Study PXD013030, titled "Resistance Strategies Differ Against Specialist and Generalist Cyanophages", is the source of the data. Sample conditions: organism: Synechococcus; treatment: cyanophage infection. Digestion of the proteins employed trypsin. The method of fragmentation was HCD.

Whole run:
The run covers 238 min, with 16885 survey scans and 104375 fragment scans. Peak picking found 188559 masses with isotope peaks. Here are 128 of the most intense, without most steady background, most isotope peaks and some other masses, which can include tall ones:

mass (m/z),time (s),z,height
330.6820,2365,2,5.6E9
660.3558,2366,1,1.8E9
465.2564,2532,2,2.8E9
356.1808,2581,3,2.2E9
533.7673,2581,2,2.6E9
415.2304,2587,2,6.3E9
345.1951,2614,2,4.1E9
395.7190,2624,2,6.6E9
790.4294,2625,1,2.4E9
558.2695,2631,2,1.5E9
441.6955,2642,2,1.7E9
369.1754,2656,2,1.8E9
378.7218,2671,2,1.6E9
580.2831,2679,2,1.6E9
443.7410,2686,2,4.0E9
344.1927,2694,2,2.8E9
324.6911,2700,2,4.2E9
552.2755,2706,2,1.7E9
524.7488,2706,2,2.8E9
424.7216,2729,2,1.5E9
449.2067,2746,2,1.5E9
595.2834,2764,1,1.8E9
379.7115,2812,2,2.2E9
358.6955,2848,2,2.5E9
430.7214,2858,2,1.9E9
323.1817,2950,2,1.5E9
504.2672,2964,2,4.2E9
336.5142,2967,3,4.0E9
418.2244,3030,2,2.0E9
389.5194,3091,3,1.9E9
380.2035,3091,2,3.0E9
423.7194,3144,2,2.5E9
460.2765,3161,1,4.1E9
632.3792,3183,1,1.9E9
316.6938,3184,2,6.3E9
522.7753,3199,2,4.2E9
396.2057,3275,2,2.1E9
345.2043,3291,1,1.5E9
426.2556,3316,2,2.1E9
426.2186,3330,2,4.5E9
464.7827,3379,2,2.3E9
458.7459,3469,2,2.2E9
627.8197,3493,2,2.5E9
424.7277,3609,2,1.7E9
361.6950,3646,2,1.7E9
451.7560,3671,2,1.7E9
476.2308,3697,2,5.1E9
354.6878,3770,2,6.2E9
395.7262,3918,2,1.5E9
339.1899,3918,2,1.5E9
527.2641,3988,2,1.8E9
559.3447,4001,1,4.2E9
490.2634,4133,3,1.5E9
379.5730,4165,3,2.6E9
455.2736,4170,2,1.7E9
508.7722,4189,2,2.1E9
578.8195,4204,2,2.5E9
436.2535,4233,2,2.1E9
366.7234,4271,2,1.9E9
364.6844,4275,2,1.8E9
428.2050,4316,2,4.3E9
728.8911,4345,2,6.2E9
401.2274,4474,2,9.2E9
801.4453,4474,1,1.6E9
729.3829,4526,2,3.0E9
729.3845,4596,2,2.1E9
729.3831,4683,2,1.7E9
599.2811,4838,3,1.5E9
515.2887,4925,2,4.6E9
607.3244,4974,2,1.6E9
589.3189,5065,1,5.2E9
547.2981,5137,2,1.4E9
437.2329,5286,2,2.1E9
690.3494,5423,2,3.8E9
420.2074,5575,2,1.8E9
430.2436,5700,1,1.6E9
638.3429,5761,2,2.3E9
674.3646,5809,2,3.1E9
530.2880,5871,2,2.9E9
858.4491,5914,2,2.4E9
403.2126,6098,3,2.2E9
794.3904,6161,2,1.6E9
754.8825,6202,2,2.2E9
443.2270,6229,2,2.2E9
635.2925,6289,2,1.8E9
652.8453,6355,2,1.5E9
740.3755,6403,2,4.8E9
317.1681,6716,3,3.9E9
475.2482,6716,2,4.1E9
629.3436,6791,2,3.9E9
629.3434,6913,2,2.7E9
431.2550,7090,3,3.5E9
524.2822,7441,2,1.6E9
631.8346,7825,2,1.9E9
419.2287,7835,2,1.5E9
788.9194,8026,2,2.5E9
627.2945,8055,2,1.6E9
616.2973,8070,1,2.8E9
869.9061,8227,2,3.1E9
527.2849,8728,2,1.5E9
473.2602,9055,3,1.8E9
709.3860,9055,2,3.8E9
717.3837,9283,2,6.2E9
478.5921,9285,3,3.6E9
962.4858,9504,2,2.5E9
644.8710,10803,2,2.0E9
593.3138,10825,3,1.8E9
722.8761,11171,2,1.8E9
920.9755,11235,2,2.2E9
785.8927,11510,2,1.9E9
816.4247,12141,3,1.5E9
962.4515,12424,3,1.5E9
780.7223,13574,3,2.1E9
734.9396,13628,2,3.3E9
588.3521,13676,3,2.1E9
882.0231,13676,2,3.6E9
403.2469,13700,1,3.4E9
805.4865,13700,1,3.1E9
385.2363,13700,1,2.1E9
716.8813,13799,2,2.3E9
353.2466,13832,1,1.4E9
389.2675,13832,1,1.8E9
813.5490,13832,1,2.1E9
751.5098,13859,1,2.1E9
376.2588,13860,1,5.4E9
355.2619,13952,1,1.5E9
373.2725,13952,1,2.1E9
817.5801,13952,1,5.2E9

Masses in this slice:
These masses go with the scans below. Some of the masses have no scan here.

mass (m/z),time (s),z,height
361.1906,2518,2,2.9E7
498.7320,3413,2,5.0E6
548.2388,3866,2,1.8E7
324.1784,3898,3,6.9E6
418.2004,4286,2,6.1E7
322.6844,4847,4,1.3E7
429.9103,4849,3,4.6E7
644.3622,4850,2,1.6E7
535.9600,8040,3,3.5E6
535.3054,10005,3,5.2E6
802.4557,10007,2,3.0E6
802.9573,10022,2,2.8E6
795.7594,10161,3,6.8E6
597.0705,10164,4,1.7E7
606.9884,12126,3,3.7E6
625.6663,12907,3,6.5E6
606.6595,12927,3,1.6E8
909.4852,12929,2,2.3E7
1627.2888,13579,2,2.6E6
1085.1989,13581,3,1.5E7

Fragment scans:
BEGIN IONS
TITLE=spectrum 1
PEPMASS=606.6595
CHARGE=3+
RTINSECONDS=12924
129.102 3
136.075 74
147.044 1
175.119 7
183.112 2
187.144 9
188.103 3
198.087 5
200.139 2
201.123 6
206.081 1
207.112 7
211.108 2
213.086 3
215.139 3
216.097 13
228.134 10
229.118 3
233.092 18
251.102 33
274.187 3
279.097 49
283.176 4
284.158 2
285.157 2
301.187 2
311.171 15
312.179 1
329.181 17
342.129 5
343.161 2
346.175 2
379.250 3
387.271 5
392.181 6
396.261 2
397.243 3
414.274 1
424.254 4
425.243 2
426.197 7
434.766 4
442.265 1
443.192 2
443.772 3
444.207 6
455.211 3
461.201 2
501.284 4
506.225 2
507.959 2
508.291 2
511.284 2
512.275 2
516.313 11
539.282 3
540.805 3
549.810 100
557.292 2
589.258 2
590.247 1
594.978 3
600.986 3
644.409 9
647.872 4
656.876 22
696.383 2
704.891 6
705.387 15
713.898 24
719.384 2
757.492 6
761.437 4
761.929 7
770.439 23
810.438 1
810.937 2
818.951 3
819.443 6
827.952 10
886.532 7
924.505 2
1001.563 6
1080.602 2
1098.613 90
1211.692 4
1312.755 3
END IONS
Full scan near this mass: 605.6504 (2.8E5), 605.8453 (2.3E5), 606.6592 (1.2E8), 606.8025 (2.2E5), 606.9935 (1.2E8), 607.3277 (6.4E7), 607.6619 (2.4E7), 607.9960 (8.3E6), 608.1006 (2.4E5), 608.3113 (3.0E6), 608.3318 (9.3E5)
Candidates, best first:
* YDLNTLPDELKELVR	99%
Peak identities: [(136.075, "imm. Y"), (175.119, "y_1"), (187.144, "internal-TL-CO"), (188.103, "internal-NT-CO"), (198.087, "internal-NT-H2O"), (200.139, "internal-LN-CO"), (201.123, "internal-DL-CO"), (213.086, "internal-PD"), (215.139, "internal-TL"), (216.097, "internal-NT"), (228.134, "internal-LN"), (229.118, "internal-DL"), (251.102, "a_2"), (274.187, "y_2"), (279.097, "b_2"), (311.171, "internal-LNT-H2O"), (329.181, "internal-LNT"), (342.129, "internal-PDE"), (343.161, "internal-DLN"), (379.250, "y_6 2+"), (387.271, "y_3"), (392.181, "b_3"), (434.766, "y_7-H2O 2+"), (442.265, "internal-LNTL"), (443.772, "y_7 2+"), (444.207, "internal-DLNT"), (455.211, "internal-LPDE"), (501.284, "y_8 2+"), (506.225, "b_4"), (516.313, "y_4"), (540.805, "y_9-H2O 2+"), (549.810, "y_9 2+"), (589.258, "b_5-H2O"), (590.247, "b_5-NH3"), (600.986, "p-NH3 3+"), (644.409, "y_5"), (647.872, "y_11-H2O 2+"), (656.876, "y_11 2+"), (704.891, "y_12-H2O 2+"), (705.387, "y_12-NH3 2+"), (713.898, "y_12 2+"), (757.492, "y_6"), (761.437, "y_13-H2O 2+"), (761.929, "y_13-NH3 2+"), (770.439, "y_13 2+"), (818.951, "y_14-H2O 2+"), (819.443, "y_14-NH3 2+"), (827.952, "y_14 2+"), (886.532, "y_7"), (1001.563, "y_8"), (1080.602, "y_9-H2O"), (1098.613, "y_9"), (1211.692, "y_10"), (1312.755, "y_11")]

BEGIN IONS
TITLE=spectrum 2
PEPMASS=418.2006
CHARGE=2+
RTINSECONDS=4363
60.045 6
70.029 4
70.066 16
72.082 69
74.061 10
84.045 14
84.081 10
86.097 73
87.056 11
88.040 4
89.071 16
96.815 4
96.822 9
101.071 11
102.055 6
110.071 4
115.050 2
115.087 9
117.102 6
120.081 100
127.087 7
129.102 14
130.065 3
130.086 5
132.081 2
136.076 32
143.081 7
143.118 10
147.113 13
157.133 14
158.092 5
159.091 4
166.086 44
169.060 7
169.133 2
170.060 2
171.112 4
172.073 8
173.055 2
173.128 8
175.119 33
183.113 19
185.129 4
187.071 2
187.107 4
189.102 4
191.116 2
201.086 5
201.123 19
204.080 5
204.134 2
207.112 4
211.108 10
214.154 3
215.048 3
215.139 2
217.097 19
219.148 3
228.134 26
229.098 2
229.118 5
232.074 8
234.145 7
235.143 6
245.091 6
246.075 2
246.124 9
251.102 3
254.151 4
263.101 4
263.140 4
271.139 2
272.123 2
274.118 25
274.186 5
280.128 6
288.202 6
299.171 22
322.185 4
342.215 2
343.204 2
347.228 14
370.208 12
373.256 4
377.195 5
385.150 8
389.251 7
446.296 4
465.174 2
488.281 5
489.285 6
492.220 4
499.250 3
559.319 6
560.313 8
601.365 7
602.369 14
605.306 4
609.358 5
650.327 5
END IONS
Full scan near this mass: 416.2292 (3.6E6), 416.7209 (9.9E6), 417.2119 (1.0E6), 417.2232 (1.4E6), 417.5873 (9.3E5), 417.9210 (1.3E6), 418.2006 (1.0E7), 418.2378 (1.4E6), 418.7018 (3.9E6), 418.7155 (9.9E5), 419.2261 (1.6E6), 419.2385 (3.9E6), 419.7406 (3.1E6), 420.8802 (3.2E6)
Candidates, best first:
* VQAAEGNF	95%
Peak identities: [(72.082, "imm. V"), (84.045, "imm. E-H2O"), (87.056, "imm. N"), (101.071, "imm. Q"), (102.055, "imm. E"), (120.081, "imm. F"), (166.086, "y_1"), (211.108, "b_2-NH3"), (228.134, "b_2"), (263.101, "y_2-NH3"), (271.139, "internal-QAA"), (272.123, "internal-AAE"), (280.128, "y_2"), (299.171, "b_3"), (342.215, "a_4"), (370.208, "b_4"), (499.250, "b_5")]

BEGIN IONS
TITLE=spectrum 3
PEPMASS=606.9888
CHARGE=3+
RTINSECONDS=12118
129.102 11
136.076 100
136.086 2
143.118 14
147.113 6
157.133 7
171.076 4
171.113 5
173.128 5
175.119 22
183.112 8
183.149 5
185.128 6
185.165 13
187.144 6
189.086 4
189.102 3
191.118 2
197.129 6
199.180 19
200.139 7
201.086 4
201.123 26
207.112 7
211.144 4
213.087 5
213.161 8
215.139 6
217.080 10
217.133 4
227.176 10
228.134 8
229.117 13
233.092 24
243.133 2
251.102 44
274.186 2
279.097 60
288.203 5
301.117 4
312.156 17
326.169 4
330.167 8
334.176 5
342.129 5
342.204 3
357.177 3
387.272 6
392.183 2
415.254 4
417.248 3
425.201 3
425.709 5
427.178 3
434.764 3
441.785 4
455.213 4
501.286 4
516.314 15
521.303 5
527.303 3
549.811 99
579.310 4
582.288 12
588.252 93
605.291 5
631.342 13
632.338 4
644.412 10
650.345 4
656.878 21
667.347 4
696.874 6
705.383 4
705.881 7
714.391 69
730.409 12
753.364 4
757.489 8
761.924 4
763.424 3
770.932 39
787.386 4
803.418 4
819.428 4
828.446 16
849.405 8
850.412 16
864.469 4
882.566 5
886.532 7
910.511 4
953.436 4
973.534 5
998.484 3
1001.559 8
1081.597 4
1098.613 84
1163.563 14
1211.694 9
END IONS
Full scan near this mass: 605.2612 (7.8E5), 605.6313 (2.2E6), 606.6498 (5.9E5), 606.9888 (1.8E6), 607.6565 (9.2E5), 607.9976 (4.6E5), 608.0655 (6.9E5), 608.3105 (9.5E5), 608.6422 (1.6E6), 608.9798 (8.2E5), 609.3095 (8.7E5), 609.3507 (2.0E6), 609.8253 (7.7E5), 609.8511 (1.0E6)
Against scan 1, the neutral mass is about 0.99 Da heavier. The peaks in common include that scan's y_6, y_7, y_8, y_8 2+, y_9, y_9 2+, y_10 and y_11 2+. Moved by the same mass, divided by the ion's charge: that scan's y_12 2+ to 714.391, y_13 2+ to 770.932, y_14 2+ to 828.446.
Candidates, best first:
* YDLN[Deamidated]TLPDELKELVR	99%
Peak identities: [(136.076, "imm. Y"), (175.119, "y_1"), (183.149, "internal-LP-CO"), (185.165, "internal-LV-CO"), (187.144, "internal-TL-CO"), (189.086, "internal-N[Deamidated]T-CO"), (197.129, "internal-TL-H2O"), (201.123, "internal-DL-CO"), (211.144, "internal-LP"), (213.087, "internal-PD"), (213.161, "internal-LV"), (215.139, "internal-TL"), (217.080, "internal-N[Deamidated]T"), (229.117, "internal-DL"), (243.133, "internal-EL"), (251.102, "a_2"), (274.186, "y_2"), (279.097, "b_2"), (312.156, "internal-LN[Deamidated]T-H2O"), (326.169, "internal-LPD"), (330.167, "internal-LN[Deamidated]T"), (342.129, "internal-PDE"), (342.204, "internal-ELV"), (387.272, "y_3"), (392.183, "b_3"), (434.764, "y_7-H2O 2+"), (455.213, "internal-LPDE"), (501.286, "y_8 2+"), (516.314, "y_4"), (549.811, "y_9 2+"), (644.412, "y_5"), (656.878, "y_11 2+"), (705.383, "y_12-H2O 2+"), (705.881, "y_12-NH3 2+"), (714.391, "y_12 2+"), (757.489, "y_6"), (761.924, "y_13-H2O 2+"), (770.932, "y_13 2+"), (828.446, "y_14 2+"), (886.532, "y_7"), (1001.559, "y_8"), (1081.597, "y_9-NH3"), (1098.613, "y_9"), (1211.694, "y_10")]

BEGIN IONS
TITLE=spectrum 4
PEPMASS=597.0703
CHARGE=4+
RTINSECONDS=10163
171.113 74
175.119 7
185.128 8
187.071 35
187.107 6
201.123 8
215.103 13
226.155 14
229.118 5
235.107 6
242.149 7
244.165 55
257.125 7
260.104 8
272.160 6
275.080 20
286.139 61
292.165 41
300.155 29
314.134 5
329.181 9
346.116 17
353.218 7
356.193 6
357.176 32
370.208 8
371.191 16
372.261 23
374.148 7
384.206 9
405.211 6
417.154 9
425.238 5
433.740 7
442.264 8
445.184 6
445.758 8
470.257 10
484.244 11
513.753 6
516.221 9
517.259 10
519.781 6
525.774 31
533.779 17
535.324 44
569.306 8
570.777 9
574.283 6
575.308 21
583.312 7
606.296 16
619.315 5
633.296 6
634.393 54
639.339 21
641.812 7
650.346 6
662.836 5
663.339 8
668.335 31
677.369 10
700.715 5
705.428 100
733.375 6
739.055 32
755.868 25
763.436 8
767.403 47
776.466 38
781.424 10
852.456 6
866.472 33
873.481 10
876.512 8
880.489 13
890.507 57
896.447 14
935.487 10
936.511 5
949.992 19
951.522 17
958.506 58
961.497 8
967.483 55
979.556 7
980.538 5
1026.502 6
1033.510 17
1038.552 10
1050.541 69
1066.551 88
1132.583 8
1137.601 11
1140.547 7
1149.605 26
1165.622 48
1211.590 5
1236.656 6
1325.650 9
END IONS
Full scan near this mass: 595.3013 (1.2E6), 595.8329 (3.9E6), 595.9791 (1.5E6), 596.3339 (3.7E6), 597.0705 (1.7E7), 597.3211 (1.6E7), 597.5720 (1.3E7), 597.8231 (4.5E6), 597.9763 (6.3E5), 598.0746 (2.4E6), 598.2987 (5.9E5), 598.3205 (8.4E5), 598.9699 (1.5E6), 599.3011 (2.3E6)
Candidates, best first:
* AVDALPDRLDAVVC[Carbamidomethyl]NAAVYKPK	98%
Peak identities: [(171.113, "b_2"), (185.128, "internal-AL"), (187.071, "internal-DA"), (187.107, "internal-VD-CO"), (201.123, "internal-LD-CO"), (215.103, "internal-VD"), (226.155, "y_2-H2O"), (229.118, "internal-LD"), (242.149, "internal-AAV"), (244.165, "y_2"), (257.125, "internal-NAA"), (260.104, "internal-VC[Carbamidomethyl]"), (275.080, "internal-C[Carbamidomethyl]N"), (286.139, "b_3"), (292.165, "internal-YK"), (300.155, "internal-DAL"), (329.181, "a_4"), (346.116, "internal-C[Carbamidomethyl]NA"), (353.218, "y_6 2+"), (356.193, "internal-NAAV"), (357.176, "b_4"), (372.261, "y_3"), (374.148, "internal-VC[Carbamidomethyl]N"), (405.211, "internal-AAVY"), (417.154, "internal-C[Carbamidomethyl]NAA"), (442.264, "a_5"), (445.184, "internal-VC[Carbamidomethyl]NA"), (445.758, "y_8 2+"), (470.257, "b_5"), (517.259, "y_9-NH3 2+"), (525.774, "y_9 2+"), (533.779, "b_10 2+"), (535.324, "y_4"), (575.308, "y_10 2+"), (634.393, "y_5"), (639.339, "y_17 3+"), (668.335, "internal-PDRLDA"), (700.715, "y_19 3+"), (705.428, "y_6"), (739.055, "y_20 3+"), (776.466, "y_7"), (873.481, "y_8-NH3"), (890.507, "y_8"), (949.992, "y_17-NH3 2+"), (951.522, "b_9"), (958.506, "y_17 2+"), (1033.510, "y_9-NH3"), (1038.552, "a_10"), (1050.541, "y_9"), (1066.551, "b_10"), (1132.583, "y_10-NH3"), (1149.605, "y_10"), (1236.656, "b_12")]

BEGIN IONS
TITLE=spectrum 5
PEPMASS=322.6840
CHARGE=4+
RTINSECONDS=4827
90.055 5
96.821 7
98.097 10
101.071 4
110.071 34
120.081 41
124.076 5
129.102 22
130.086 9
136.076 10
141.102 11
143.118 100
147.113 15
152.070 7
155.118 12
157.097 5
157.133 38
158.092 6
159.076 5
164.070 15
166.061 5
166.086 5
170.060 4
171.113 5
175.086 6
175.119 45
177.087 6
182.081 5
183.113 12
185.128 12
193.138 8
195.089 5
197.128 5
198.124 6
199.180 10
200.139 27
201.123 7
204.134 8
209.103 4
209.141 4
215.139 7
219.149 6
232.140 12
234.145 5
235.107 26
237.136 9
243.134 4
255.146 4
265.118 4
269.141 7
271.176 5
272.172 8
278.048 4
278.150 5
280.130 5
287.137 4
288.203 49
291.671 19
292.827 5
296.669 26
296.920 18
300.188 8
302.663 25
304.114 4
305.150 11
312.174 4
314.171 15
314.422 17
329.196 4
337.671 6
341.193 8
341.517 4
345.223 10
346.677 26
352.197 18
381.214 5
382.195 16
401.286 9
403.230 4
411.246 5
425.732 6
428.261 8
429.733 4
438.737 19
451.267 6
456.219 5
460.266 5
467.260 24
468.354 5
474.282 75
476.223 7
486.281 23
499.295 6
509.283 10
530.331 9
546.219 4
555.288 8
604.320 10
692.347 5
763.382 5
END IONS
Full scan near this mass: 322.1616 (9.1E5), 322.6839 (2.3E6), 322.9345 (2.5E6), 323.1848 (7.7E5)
Candidates, best first:
* NIAIIAHVDHGK	99%
Peak identities: [(110.071, "imm. H"), (129.102, "y_1-H2O"), (130.086, "y_1-NH3"), (147.113, "y_1"), (200.139, "a_2"), (204.134, "y_2"), (269.141, "y_5-H2O 2+"), (271.176, "a_3"), (278.150, "y_5 2+"), (292.827, "y_8 3+"), (337.671, "y_6-H2O 2+"), (341.193, "y_3"), (346.677, "y_6 2+"), (382.195, "y_7 2+"), (429.733, "y_8-H2O 2+"), (438.737, "y_8 2+"), (456.219, "y_4"), (555.288, "y_5"), (692.347, "y_6"), (763.382, "y_7")]

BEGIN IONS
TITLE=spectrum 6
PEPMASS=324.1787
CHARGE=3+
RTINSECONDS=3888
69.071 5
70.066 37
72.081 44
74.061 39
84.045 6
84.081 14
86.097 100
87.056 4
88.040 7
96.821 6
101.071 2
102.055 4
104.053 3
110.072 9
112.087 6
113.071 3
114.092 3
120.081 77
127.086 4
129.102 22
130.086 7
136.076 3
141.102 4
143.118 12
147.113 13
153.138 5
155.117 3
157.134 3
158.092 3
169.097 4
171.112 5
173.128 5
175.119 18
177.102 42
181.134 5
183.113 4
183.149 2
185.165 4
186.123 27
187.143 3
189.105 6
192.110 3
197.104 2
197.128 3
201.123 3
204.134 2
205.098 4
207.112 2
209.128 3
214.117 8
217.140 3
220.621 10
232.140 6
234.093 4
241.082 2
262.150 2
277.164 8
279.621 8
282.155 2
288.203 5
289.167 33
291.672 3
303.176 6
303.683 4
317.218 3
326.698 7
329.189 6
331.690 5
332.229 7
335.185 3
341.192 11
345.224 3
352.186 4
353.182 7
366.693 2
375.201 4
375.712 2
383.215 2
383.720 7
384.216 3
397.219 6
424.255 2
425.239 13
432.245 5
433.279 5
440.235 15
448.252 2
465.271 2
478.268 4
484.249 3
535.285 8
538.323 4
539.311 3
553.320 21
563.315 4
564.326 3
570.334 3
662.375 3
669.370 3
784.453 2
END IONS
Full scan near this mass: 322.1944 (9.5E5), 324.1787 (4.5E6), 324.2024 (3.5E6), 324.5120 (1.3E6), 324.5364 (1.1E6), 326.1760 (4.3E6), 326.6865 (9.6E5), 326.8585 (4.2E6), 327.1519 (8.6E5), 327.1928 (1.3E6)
Candidates, best first:
* GFNVIHQR	99%
Peak identities: [(72.081, "imm. V"), (84.045, "imm. Q-NH3"), (86.097, "imm. L/I"), (87.056, "imm. N"), (101.071, "imm. Q"), (110.072, "imm. H"), (112.087, "imm. R-NH3"), (120.081, "imm. F"), (158.092, "y_1-NH3"), (175.119, "y_1"), (177.102, "a_2"), (186.123, "internal-NV-CO"), (205.098, "b_2"), (214.117, "internal-NV"), (220.621, "y_3 2+"), (277.164, "y_4 2+"), (303.176, "y_2"), (326.698, "y_5 2+"), (375.201, "y_6-NH3 2+"), (383.720, "y_6 2+"), (440.235, "y_3"), (553.320, "y_4")]

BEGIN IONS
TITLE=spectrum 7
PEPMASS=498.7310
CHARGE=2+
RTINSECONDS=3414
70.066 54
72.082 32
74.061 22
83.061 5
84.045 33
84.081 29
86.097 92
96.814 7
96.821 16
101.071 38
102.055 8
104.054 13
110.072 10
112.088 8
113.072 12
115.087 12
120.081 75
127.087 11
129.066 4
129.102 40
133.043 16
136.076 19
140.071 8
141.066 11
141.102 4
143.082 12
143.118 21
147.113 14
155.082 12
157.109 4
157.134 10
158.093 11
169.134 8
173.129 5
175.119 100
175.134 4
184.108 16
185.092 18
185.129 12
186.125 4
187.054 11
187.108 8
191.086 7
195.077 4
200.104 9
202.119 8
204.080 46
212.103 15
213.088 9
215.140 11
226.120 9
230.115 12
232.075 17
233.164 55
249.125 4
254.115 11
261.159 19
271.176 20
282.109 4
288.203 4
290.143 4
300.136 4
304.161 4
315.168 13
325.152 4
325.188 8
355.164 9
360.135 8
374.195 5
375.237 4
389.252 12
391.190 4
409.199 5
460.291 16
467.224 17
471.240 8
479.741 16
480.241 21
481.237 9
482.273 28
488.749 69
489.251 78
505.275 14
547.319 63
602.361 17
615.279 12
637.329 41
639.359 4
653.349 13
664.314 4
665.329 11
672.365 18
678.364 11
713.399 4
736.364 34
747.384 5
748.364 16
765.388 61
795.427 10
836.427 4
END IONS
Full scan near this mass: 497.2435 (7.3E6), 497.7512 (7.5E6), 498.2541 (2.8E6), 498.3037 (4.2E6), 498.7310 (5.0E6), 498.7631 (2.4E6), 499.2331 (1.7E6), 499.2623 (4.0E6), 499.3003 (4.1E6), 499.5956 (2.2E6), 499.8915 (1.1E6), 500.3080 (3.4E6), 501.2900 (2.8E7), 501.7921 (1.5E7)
Candidates, best first:
* C[Carbamidomethyl]AQGLYER	99%
Peak identities: [(84.045, "imm. E-H2O"), (86.097, "imm. L/I"), (101.071, "imm. Q"), (102.055, "imm. E"), (112.088, "imm. R-NH3"), (133.043, "a_1"), (136.076, "imm. Y"), (157.109, "y_1-H2O"), (158.093, "y_1-NH3"), (175.119, "y_1"), (204.080, "a_2"), (232.075, "b_2"), (304.161, "y_2"), (360.135, "b_3"), (374.195, "y_6-H2O 2+"), (467.224, "y_3"), (637.329, "y_5"), (747.384, "y_6-H2O"), (748.364, "y_6-NH3"), (765.388, "y_6"), (836.427, "y_7")]

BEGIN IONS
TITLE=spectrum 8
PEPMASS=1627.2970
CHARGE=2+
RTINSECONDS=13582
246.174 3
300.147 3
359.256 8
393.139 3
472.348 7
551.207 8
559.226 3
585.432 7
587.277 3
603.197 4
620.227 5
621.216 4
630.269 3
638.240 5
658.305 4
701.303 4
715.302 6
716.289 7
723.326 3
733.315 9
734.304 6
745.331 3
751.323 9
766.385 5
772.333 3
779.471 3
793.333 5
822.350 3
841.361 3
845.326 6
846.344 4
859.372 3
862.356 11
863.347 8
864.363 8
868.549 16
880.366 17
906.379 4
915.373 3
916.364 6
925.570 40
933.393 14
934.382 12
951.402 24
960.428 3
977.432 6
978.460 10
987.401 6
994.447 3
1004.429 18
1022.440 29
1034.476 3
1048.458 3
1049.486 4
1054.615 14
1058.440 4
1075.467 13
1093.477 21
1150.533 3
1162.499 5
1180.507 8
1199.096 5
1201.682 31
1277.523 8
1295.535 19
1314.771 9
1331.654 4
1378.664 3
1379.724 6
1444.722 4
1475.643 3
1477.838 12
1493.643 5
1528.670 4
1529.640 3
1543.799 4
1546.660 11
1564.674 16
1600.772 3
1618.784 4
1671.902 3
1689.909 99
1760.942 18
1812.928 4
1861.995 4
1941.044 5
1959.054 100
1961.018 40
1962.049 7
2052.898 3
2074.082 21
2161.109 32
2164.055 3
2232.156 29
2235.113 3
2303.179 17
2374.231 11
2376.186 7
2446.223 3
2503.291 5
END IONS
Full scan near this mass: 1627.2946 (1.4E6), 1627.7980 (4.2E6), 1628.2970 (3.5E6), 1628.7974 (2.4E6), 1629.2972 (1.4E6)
Candidates, best first:
* SAYNDSLEAAASDPTAPDYIFEGPGELLLVK	99%
Peak identities: [(393.139, "internal-YND"), (472.348, "y_4"), (551.207, "b_5"), (585.432, "y_5"), (620.227, "b_6-H2O"), (621.216, "b_6-NH3"), (638.240, "b_6"), (723.326, "a_7"), (733.315, "b_7-H2O"), (734.304, "b_7-NH3"), (751.323, "b_7"), (862.356, "b_8-H2O"), (863.347, "b_8-NH3"), (868.549, "y_8"), (880.366, "b_8"), (925.570, "y_9"), (933.393, "b_9-H2O"), (934.382, "b_9-NH3"), (951.402, "b_9"), (994.447, "a_10"), (1004.429, "b_10-H2O"), (1022.440, "b_10"), (1054.615, "y_10"), (1075.467, "b_11-H2O"), (1093.477, "b_11"), (1162.499, "b_12-H2O"), (1180.507, "b_12"), (1201.682, "y_11"), (1277.523, "b_13-H2O"), (1295.535, "b_13"), (1314.771, "y_12"), (1475.643, "b_15-H2O"), (1477.838, "y_13"), (1493.643, "b_15"), (1546.660, "b_16-H2O"), (1564.674, "b_16"), (1618.784, "p-NH3 2+"), (1671.902, "y_15-H2O"), (1689.909, "y_15"), (1760.942, "y_16"), (1861.995, "y_17"), (1941.044, "y_18-H2O"), (1959.054, "y_18"), (2052.898, "b_20"), (2074.082, "y_19"), (2161.109, "y_20"), (2232.156, "y_21"), (2303.179, "y_22"), (2374.231, "y_23")]

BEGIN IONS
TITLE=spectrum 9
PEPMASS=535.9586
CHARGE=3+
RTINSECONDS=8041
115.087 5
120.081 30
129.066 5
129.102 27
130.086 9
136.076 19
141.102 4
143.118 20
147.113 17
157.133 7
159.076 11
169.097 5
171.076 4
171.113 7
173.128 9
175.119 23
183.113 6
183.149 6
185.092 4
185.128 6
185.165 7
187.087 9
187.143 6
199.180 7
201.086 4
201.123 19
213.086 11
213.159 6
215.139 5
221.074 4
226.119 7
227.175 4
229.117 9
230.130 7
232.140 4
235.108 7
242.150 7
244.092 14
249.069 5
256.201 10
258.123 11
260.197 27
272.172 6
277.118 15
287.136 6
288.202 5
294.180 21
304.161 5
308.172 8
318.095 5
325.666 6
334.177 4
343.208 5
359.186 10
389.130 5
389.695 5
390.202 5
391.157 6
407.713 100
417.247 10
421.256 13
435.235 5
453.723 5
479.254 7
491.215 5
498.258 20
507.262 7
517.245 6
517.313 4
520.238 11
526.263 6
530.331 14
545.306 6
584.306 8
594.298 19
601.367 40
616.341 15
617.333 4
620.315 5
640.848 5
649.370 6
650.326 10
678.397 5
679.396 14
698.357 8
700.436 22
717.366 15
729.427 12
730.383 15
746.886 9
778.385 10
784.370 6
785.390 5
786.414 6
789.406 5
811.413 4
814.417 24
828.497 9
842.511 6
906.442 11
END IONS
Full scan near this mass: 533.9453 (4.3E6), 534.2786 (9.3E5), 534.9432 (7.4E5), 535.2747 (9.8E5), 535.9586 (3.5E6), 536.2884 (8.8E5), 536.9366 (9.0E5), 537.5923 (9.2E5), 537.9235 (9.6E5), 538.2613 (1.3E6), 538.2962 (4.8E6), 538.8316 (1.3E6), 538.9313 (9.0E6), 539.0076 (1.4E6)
Candidates, best first:
* HGLLNDQQVALIER	90%
Peak identities: [(175.119, "y_1"), (287.136, "y_2-NH3"), (304.161, "y_2"), (308.172, "b_3"), (325.666, "b_6 2+"), (389.695, "b_7 2+"), (417.247, "y_3"), (421.256, "b_4"), (453.723, "b_8 2+"), (530.331, "y_4"), (584.306, "y_10-H2O 2+"), (601.367, "y_5"), (640.848, "y_11-H2O 2+"), (650.326, "b_6"), (700.436, "y_6"), (778.385, "b_7"), (828.497, "y_7"), (906.442, "b_8")]

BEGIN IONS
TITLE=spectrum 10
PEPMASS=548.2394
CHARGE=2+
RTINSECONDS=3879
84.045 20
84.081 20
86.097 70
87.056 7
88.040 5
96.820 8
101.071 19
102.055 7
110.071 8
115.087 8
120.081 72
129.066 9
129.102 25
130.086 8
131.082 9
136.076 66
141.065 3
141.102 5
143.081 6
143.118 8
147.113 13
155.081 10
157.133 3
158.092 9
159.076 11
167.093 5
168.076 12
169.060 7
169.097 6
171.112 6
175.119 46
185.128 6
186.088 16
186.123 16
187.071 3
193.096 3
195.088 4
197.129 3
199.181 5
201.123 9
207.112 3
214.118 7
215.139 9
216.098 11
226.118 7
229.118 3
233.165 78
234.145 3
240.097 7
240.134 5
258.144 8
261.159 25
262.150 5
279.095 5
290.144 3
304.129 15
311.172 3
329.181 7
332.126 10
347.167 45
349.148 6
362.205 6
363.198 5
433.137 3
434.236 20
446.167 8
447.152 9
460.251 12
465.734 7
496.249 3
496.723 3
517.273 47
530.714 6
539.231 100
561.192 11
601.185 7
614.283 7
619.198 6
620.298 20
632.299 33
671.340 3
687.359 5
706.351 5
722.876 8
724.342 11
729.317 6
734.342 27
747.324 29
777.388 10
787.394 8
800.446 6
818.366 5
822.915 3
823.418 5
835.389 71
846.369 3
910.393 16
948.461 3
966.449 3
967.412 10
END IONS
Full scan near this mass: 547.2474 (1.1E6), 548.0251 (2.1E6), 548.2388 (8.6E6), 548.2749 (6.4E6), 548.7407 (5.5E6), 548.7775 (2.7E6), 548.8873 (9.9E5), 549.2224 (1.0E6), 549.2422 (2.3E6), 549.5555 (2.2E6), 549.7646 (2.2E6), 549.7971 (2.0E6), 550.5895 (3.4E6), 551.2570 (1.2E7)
Candidates, best first:
* QGYDDGLGDR	99%
Peak identities: [(84.045, "imm. Q-NH3"), (86.097, "imm. L/I"), (88.040, "imm. D"), (101.071, "a_1"), (136.076, "imm. Y"), (143.118, "internal-GL-CO"), (158.092, "a_2"), (168.076, "b_2-H2O"), (169.060, "b_2-NH3"), (171.112, "internal-GL"), (175.119, "y_1"), (186.088, "b_2"), (279.095, "internal-YD"), (290.144, "y_2"), (332.126, "b_3-NH3"), (347.167, "y_3"), (349.148, "b_3"), (446.167, "b_4-H2O"), (447.152, "b_4-NH3"), (460.251, "y_4"), (517.273, "y_5"), (539.231, "p-H2O 2+"), (561.192, "b_5-H2O"), (614.283, "y_6-H2O"), (619.198, "b_6-NH3"), (632.299, "y_6"), (729.317, "y_7-H2O"), (747.324, "y_7"), (910.393, "y_8"), (967.412, "y_9")]
Another precursor seems to contribute: FLTNADATSR, 2+, precursor 548.27. Ions: b_2 261.159, y_2 262.150, b_3 362.205, y_3 363.198, y_4 434.236, y_6 620.298, y_7 734.342, y_8 835.389

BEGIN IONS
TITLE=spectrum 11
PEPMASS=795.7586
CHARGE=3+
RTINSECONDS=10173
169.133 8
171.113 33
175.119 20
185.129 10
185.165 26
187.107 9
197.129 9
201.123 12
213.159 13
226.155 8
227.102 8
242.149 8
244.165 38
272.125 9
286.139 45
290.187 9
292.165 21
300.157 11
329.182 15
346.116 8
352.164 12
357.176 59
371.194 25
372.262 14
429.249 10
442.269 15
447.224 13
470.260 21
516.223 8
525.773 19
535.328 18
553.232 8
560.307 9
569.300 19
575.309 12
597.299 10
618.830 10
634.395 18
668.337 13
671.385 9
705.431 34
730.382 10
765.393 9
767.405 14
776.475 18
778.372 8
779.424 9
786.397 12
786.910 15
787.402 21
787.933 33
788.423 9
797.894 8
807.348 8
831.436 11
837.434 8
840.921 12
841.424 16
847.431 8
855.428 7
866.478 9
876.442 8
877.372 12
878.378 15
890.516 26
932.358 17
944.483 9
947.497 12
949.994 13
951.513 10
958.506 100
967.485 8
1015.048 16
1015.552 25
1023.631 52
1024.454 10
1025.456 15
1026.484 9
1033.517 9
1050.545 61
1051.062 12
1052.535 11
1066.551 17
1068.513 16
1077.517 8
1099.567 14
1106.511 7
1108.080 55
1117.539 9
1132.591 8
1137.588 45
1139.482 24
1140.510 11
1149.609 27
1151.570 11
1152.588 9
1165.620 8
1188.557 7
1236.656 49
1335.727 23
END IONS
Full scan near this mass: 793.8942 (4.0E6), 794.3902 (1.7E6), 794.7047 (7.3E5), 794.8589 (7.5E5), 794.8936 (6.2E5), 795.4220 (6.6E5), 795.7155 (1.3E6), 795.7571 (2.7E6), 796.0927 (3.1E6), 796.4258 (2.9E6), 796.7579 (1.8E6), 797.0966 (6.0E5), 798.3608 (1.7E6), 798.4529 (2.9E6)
Same neutral mass as scan 4, in a different charge state and at about the same time. Recurring here: scan 4's y_5, y_6, y_8, y_9, y_9 2+, y_10, y_10 2+ and y_17 2+.
Candidates, best first:
* AVDALPDRLDAVVC[Carbamidomethyl]NAAVYKPK	99%
Peak identities: [(171.113, "b_2"), (185.129, "internal-AL"), (226.155, "y_2-H2O"), (242.149, "internal-AAV"), (244.165, "y_2"), (286.139, "b_3"), (292.165, "internal-YK"), (300.157, "internal-DAL"), (329.182, "a_4"), (346.116, "internal-C[Carbamidomethyl]NA"), (357.176, "b_4"), (372.262, "y_3"), (442.269, "a_5"), (470.260, "b_5"), (525.773, "y_9 2+"), (535.328, "y_4"), (569.300, "b_11 2+"), (575.309, "y_10 2+"), (597.299, "internal-PDRLD"), (618.830, "b_12 2+"), (634.395, "y_5"), (668.337, "internal-PDRLDA"), (705.431, "y_6"), (840.921, "b_16 2+"), (841.424, "b_16 2+ M+1"), (876.442, "b_17 2+"), (890.516, "y_8"), (949.994, "y_17-NH3 2+"), (958.506, "y_17 2+"), (1015.048, "y_18 2+"), (1015.552, "y_18 2+ M+1"), (1033.517, "y_9-NH3"), (1050.545, "y_9"), (1066.551, "b_10"), (1099.567, "y_20-NH3 2+"), (1108.080, "y_20 2+"), (1132.591, "y_10-NH3"), (1137.588, "b_11"), (1149.609, "y_10"), (1236.656, "b_12"), (1335.727, "b_13")]

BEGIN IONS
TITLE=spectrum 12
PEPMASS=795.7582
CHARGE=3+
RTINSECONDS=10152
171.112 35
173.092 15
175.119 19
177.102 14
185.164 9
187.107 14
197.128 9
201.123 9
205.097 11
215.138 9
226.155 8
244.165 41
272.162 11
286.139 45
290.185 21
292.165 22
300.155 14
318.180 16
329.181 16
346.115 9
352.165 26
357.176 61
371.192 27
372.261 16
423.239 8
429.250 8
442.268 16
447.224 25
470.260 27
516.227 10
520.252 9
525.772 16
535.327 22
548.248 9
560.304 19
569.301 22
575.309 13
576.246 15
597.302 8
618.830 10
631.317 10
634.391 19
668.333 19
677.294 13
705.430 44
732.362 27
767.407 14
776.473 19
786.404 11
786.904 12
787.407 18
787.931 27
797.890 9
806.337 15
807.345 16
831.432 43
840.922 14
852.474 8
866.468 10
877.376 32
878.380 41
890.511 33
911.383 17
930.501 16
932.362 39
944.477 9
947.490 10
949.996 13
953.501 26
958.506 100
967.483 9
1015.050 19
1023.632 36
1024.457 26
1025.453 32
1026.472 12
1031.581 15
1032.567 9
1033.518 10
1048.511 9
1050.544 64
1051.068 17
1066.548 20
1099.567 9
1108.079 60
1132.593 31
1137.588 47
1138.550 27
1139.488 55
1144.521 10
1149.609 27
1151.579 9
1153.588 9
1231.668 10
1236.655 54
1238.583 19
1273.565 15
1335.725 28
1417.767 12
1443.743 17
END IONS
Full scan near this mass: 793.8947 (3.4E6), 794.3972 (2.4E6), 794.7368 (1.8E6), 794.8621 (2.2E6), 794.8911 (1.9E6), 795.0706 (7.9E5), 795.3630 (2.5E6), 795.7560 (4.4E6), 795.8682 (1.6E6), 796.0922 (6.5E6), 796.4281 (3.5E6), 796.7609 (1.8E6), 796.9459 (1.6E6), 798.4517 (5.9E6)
Same neutral mass as scan 4, in a different charge state and at about the same time. Recurring here: scan 4's y_6, y_7, y_8, y_9, y_9 2+, y_10, y_10 2+ and y_17 2+.
Candidates, best first:
* AVDALPDRLDAVVC[Carbamidomethyl]NAAVYKPK	99%
Peak identities: [(171.112, "b_2"), (226.155, "y_2-H2O"), (244.165, "y_2"), (286.139, "b_3"), (292.165, "internal-YK"), (300.155, "internal-DAL"), (329.181, "a_4"), (346.115, "internal-C[Carbamidomethyl]NA"), (357.176, "b_4"), (372.261, "y_3"), (442.268, "a_5"), (470.260, "b_5"), (525.772, "y_9 2+"), (535.327, "y_4"), (569.301, "b_11 2+"), (575.309, "y_10 2+"), (597.302, "internal-PDRLD"), (618.830, "b_12 2+"), (634.391, "y_5"), (668.333, "internal-PDRLDA"), (705.430, "y_6"), (776.473, "y_7"), (840.922, "b_16 2+"), (852.474, "y_15 2+"), (890.511, "y_8"), (949.996, "y_17-NH3 2+"), (958.506, "y_17 2+"), (1015.050, "y_18 2+"), (1033.518, "y_9-NH3"), (1050.544, "y_9"), (1066.548, "b_10"), (1099.567, "y_20-NH3 2+"), (1108.079, "y_20 2+"), (1132.593, "y_10-NH3"), (1137.588, "b_11"), (1149.609, "y_10"), (1236.655, "b_12"), (1335.725, "b_13")]

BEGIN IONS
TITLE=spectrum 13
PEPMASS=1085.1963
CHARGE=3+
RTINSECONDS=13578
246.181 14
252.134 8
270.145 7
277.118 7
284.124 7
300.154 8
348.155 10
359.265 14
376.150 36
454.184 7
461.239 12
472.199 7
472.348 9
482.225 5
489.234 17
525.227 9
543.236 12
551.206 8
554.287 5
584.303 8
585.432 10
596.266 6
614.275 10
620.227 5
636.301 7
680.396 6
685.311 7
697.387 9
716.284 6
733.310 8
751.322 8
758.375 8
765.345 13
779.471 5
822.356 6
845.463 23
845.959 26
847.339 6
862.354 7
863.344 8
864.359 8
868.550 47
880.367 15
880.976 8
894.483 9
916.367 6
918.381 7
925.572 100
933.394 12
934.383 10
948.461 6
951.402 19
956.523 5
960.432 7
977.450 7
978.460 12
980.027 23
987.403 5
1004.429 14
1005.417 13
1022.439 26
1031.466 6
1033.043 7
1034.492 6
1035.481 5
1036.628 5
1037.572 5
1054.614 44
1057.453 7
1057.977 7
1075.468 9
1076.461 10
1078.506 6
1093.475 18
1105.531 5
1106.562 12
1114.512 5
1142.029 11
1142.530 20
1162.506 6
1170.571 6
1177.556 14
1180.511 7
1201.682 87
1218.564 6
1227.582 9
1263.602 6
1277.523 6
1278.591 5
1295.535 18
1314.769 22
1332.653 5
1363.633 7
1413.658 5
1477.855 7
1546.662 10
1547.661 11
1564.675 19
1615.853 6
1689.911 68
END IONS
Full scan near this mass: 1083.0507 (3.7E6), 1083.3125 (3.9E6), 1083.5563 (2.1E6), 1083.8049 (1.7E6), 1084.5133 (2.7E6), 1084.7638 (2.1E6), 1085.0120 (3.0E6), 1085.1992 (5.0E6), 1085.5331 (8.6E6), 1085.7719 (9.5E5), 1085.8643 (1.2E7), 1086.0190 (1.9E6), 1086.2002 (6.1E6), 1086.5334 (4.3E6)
The same neutral mass as scan 8, at another charge and at about the same time. Recurring here: scan 8's y_4, y_5, y_8, y_9, y_10, y_11, y_12 and y_15.
Candidates, best first:
* SAYNDSLEAAASDPTAPDYIFEGPGELLLVK	99%
Peak identities: [(246.181, "y_2"), (252.134, "internal-PTA-H2O"), (270.145, "internal-PTA"), (277.118, "internal-FE"), (284.124, "internal-APD"), (300.154, "internal-GEL"), (359.265, "y_3"), (376.150, "internal-PDY"), (472.348, "y_4"), (482.225, "internal-PTAPD"), (489.234, "internal-PDYI"), (551.206, "b_5"), (585.432, "y_5"), (620.227, "b_6-H2O"), (636.301, "internal-PDYIF"), (733.310, "b_7-H2O"), (751.322, "b_7"), (765.345, "internal-PDYIFE"), (845.463, "y_15 2+"), (845.959, "y_15 2+ M+1"), (862.354, "b_8-H2O"), (863.344, "b_8-NH3"), (868.550, "y_8"), (880.367, "b_8"), (880.976, "y_16 2+"), (925.572, "y_9"), (933.394, "b_9-H2O"), (934.383, "b_9-NH3"), (951.402, "b_9"), (980.027, "y_18 2+"), (1004.429, "b_10-H2O"), (1005.417, "b_10-NH3"), (1022.439, "b_10"), (1054.614, "y_10"), (1075.468, "b_11-H2O"), (1076.461, "b_11-NH3"), (1093.475, "b_11"), (1162.506, "b_12-H2O"), (1180.511, "b_12"), (1201.682, "y_11"), (1277.523, "b_13-H2O"), (1295.535, "b_13"), (1314.769, "y_12"), (1546.662, "b_16-H2O"), (1547.661, "b_16-NH3"), (1564.675, "b_16"), (1689.911, "y_15")]

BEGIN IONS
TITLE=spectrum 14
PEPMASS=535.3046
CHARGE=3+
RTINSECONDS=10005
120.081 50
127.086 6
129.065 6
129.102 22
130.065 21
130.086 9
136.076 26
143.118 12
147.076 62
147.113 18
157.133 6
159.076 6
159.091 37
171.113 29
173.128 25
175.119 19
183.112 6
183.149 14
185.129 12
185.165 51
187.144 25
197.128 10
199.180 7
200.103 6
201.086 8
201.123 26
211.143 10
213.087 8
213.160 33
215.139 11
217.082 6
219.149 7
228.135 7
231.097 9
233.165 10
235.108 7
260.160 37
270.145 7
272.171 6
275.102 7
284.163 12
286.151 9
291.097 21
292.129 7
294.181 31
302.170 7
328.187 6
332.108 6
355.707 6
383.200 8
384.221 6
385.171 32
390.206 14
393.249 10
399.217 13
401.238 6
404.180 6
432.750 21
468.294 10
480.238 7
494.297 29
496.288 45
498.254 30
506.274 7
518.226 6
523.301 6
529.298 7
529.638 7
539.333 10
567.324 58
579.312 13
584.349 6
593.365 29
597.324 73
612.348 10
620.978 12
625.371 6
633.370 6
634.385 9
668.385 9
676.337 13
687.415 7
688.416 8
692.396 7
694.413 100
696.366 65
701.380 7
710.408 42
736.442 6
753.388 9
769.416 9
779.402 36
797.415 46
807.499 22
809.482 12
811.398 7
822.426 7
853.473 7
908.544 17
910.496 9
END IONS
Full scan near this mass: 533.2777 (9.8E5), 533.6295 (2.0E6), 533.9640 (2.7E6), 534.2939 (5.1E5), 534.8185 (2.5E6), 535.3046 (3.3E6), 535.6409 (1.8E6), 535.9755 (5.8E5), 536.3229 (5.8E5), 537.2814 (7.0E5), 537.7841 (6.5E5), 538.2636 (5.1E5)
Candidates, best first:
* REPLAETITVTVFK	99%
Peak identities: [(120.081, "imm. F"), (129.102, "y_1-H2O"), (130.086, "y_1-NH3"), (147.113, "y_1"), (157.133, "internal-LA-CO"), (173.128, "internal-TV-CO"), (183.112, "internal-TV-H2O"), (183.149, "internal-PL-CO"), (185.129, "internal-LA"), (187.144, "internal-TI-CO"), (197.128, "y_3 2+"), (201.086, "internal-AE"), (201.123, "internal-TV"), (211.143, "internal-PL"), (213.087, "internal-ET-H2O"), (215.139, "internal-TI"), (231.097, "internal-ET"), (284.163, "b_5 2+"), (286.151, "b_2"), (294.181, "y_2"), (302.170, "internal-TVT"), (383.200, "b_3"), (390.206, "b_7-H2O 2+"), (393.249, "y_3"), (401.238, "internal-TVTV"), (468.294, "a_4"), (494.297, "y_4"), (496.288, "b_4"), (506.274, "b_9 2+"), (529.298, "p-H2O 3+"), (539.333, "a_5"), (567.324, "b_5"), (593.365, "y_5"), (597.324, "b_11-H2O 2+"), (694.413, "y_6"), (696.366, "b_6"), (769.416, "a_7"), (779.402, "b_7-H2O"), (797.415, "b_7"), (807.499, "y_7"), (908.544, "y_8"), (910.496, "b_8")]

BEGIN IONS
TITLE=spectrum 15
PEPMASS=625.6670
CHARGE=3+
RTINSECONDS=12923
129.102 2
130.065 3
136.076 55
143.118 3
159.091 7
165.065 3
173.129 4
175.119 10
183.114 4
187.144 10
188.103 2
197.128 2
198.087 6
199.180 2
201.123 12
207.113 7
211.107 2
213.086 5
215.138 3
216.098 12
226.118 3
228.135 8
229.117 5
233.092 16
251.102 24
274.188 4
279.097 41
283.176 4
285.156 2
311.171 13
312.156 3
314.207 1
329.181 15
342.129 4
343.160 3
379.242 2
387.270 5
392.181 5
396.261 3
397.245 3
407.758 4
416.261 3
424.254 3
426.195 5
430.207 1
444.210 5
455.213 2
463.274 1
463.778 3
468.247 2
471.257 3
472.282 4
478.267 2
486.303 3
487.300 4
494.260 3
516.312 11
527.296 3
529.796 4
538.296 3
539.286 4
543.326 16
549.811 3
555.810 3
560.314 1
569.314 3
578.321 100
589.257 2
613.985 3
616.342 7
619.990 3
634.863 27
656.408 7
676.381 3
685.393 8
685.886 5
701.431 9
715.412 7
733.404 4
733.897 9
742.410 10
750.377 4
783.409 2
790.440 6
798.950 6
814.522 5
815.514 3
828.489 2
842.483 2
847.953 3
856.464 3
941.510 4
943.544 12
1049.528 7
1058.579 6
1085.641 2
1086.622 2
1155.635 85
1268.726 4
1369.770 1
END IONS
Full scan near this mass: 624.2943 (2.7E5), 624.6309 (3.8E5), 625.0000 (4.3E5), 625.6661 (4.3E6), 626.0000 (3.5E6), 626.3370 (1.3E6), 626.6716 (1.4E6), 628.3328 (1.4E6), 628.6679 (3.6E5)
Relative to scan 1, the neutral mass is about 57.02 Da heavier. Recurring here: scan 1's b_2, b_3, y_1, y_2, y_3 and y_4. Shifted by that mass, divided by the ion's charge: scan 1's y_5 to 701.431, y_6 to 814.522, y_6 2+ to 407.758, y_7 to 943.544, y_7 2+ to 472.282.
Candidates, best first:
* YDLNTLPDELK[Carbamidomethyl]ELVR	90%
Peak identities: [(136.076, "imm. Y"), (175.119, "y_1"), (187.144, "internal-TL-CO"), (188.103, "internal-NT-CO"), (197.128, "internal-TL-H2O"), (198.087, "internal-NT-H2O"), (201.123, "internal-DL-CO"), (213.086, "internal-PD"), (215.138, "internal-TL"), (216.098, "internal-NT"), (228.135, "internal-LN"), (229.117, "internal-DL"), (251.102, "a_2"), (274.188, "y_2"), (279.097, "b_2"), (311.171, "internal-LNT-H2O"), (329.181, "internal-LNT"), (342.129, "internal-PDE"), (343.160, "internal-DLN"), (387.270, "y_3"), (392.181, "b_3"), (407.758, "y_6 2+"), (444.210, "internal-DLNT"), (455.213, "internal-LPDE"), (463.274, "y_7-H2O 2+"), (472.282, "y_7 2+"), (516.312, "y_4"), (529.796, "y_8 2+"), (569.314, "y_9-H2O 2+"), (578.321, "y_9 2+"), (589.257, "b_5-H2O"), (619.990, "p-NH3 3+"), (634.863, "y_10 2+"), (676.381, "y_11-H2O 2+"), (685.393, "y_11 2+"), (701.431, "y_5"), (733.404, "y_12-H2O 2+"), (733.897, "y_12-NH3 2+"), (742.410, "y_12 2+"), (790.440, "y_13-NH3 2+"), (798.950, "y_13 2+"), (814.522, "y_6"), (847.953, "y_14-NH3 2+"), (856.464, "y_14 2+"), (943.544, "y_7"), (1058.579, "y_8"), (1155.635, "y_9"), (1268.726, "y_10"), (1369.770, "y_11")]

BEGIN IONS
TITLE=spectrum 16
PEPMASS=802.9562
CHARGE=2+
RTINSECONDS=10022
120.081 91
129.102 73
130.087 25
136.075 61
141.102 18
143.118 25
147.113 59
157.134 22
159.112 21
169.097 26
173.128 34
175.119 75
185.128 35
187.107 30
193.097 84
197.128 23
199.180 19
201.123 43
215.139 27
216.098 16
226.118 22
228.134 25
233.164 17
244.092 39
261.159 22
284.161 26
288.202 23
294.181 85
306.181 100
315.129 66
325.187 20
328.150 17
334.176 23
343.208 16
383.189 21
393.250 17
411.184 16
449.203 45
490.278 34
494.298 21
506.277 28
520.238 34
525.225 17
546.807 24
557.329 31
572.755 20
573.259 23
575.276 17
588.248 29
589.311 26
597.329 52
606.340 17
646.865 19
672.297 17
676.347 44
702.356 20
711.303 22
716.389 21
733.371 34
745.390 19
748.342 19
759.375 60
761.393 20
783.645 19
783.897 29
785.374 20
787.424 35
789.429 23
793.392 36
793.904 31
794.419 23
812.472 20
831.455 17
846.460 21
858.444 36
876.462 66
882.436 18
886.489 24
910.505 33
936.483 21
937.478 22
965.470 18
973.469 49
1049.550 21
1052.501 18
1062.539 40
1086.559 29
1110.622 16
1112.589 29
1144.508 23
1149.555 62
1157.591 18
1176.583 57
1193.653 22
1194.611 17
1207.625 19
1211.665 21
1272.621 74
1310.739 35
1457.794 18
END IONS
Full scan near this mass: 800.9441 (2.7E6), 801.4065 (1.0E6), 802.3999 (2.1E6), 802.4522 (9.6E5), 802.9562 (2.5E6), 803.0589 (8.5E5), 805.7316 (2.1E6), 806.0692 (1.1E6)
Candidates, best first:
* REPLAETITVTVFK with an M+1 precursor	75%
Peak identities: [(120.081, "imm. F"), (129.102, "y_1-H2O"), (130.087, "y_1-NH3"), (147.113, "y_1"), (294.181, "y_2"), (393.250, "y_3"), (494.298, "y_4"), (506.277, "b_9 2+"), (546.807, "b_10-H2O 2+"), (597.329, "b_11-H2O 2+"), (606.340, "b_11 2+"), (646.865, "b_12-H2O 2+"), (910.505, "b_8"), (1110.622, "b_10"), (1193.653, "b_11-H2O"), (1211.665, "b_11"), (1310.739, "b_12"), (1457.794, "b_13")]

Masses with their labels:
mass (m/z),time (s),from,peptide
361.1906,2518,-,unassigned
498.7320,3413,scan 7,C[Carbamidomethyl]AQGLYER
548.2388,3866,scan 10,QGYDDGLGDR
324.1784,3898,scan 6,GFNVIHQR
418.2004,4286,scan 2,VQAAEGNF
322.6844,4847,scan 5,NIAIIAHVDHGK
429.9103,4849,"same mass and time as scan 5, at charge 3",NIAIIAHVDHGK
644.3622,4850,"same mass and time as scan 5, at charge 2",NIAIIAHVDHGK
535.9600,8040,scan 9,HGLLNDQQVALIER
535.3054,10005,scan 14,REPLAETITVTVFK
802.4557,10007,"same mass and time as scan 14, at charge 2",REPLAETITVTVFK
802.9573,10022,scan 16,REPLAETITVTVFK with an M+1 precursor (uncertain)
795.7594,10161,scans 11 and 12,AVDALPDRLDAVVC[Carbamidomethyl]NAAVYKPK
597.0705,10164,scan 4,AVDALPDRLDAVVC[Carbamidomethyl]NAAVYKPK
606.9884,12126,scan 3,YDLN[Deamidated]TLPDELKELVR
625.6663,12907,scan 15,YDLNTLPDELK[Carbamidomethyl]ELVR
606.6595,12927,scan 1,YDLNTLPDELKELVR
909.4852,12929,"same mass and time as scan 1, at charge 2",YDLNTLPDELKELVR
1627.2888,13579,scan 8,SAYNDSLEAAASDPTAPDYIFEGPGELLLVK
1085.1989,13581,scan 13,SAYNDSLEAAASDPTAPDYIFEGPGELLLVK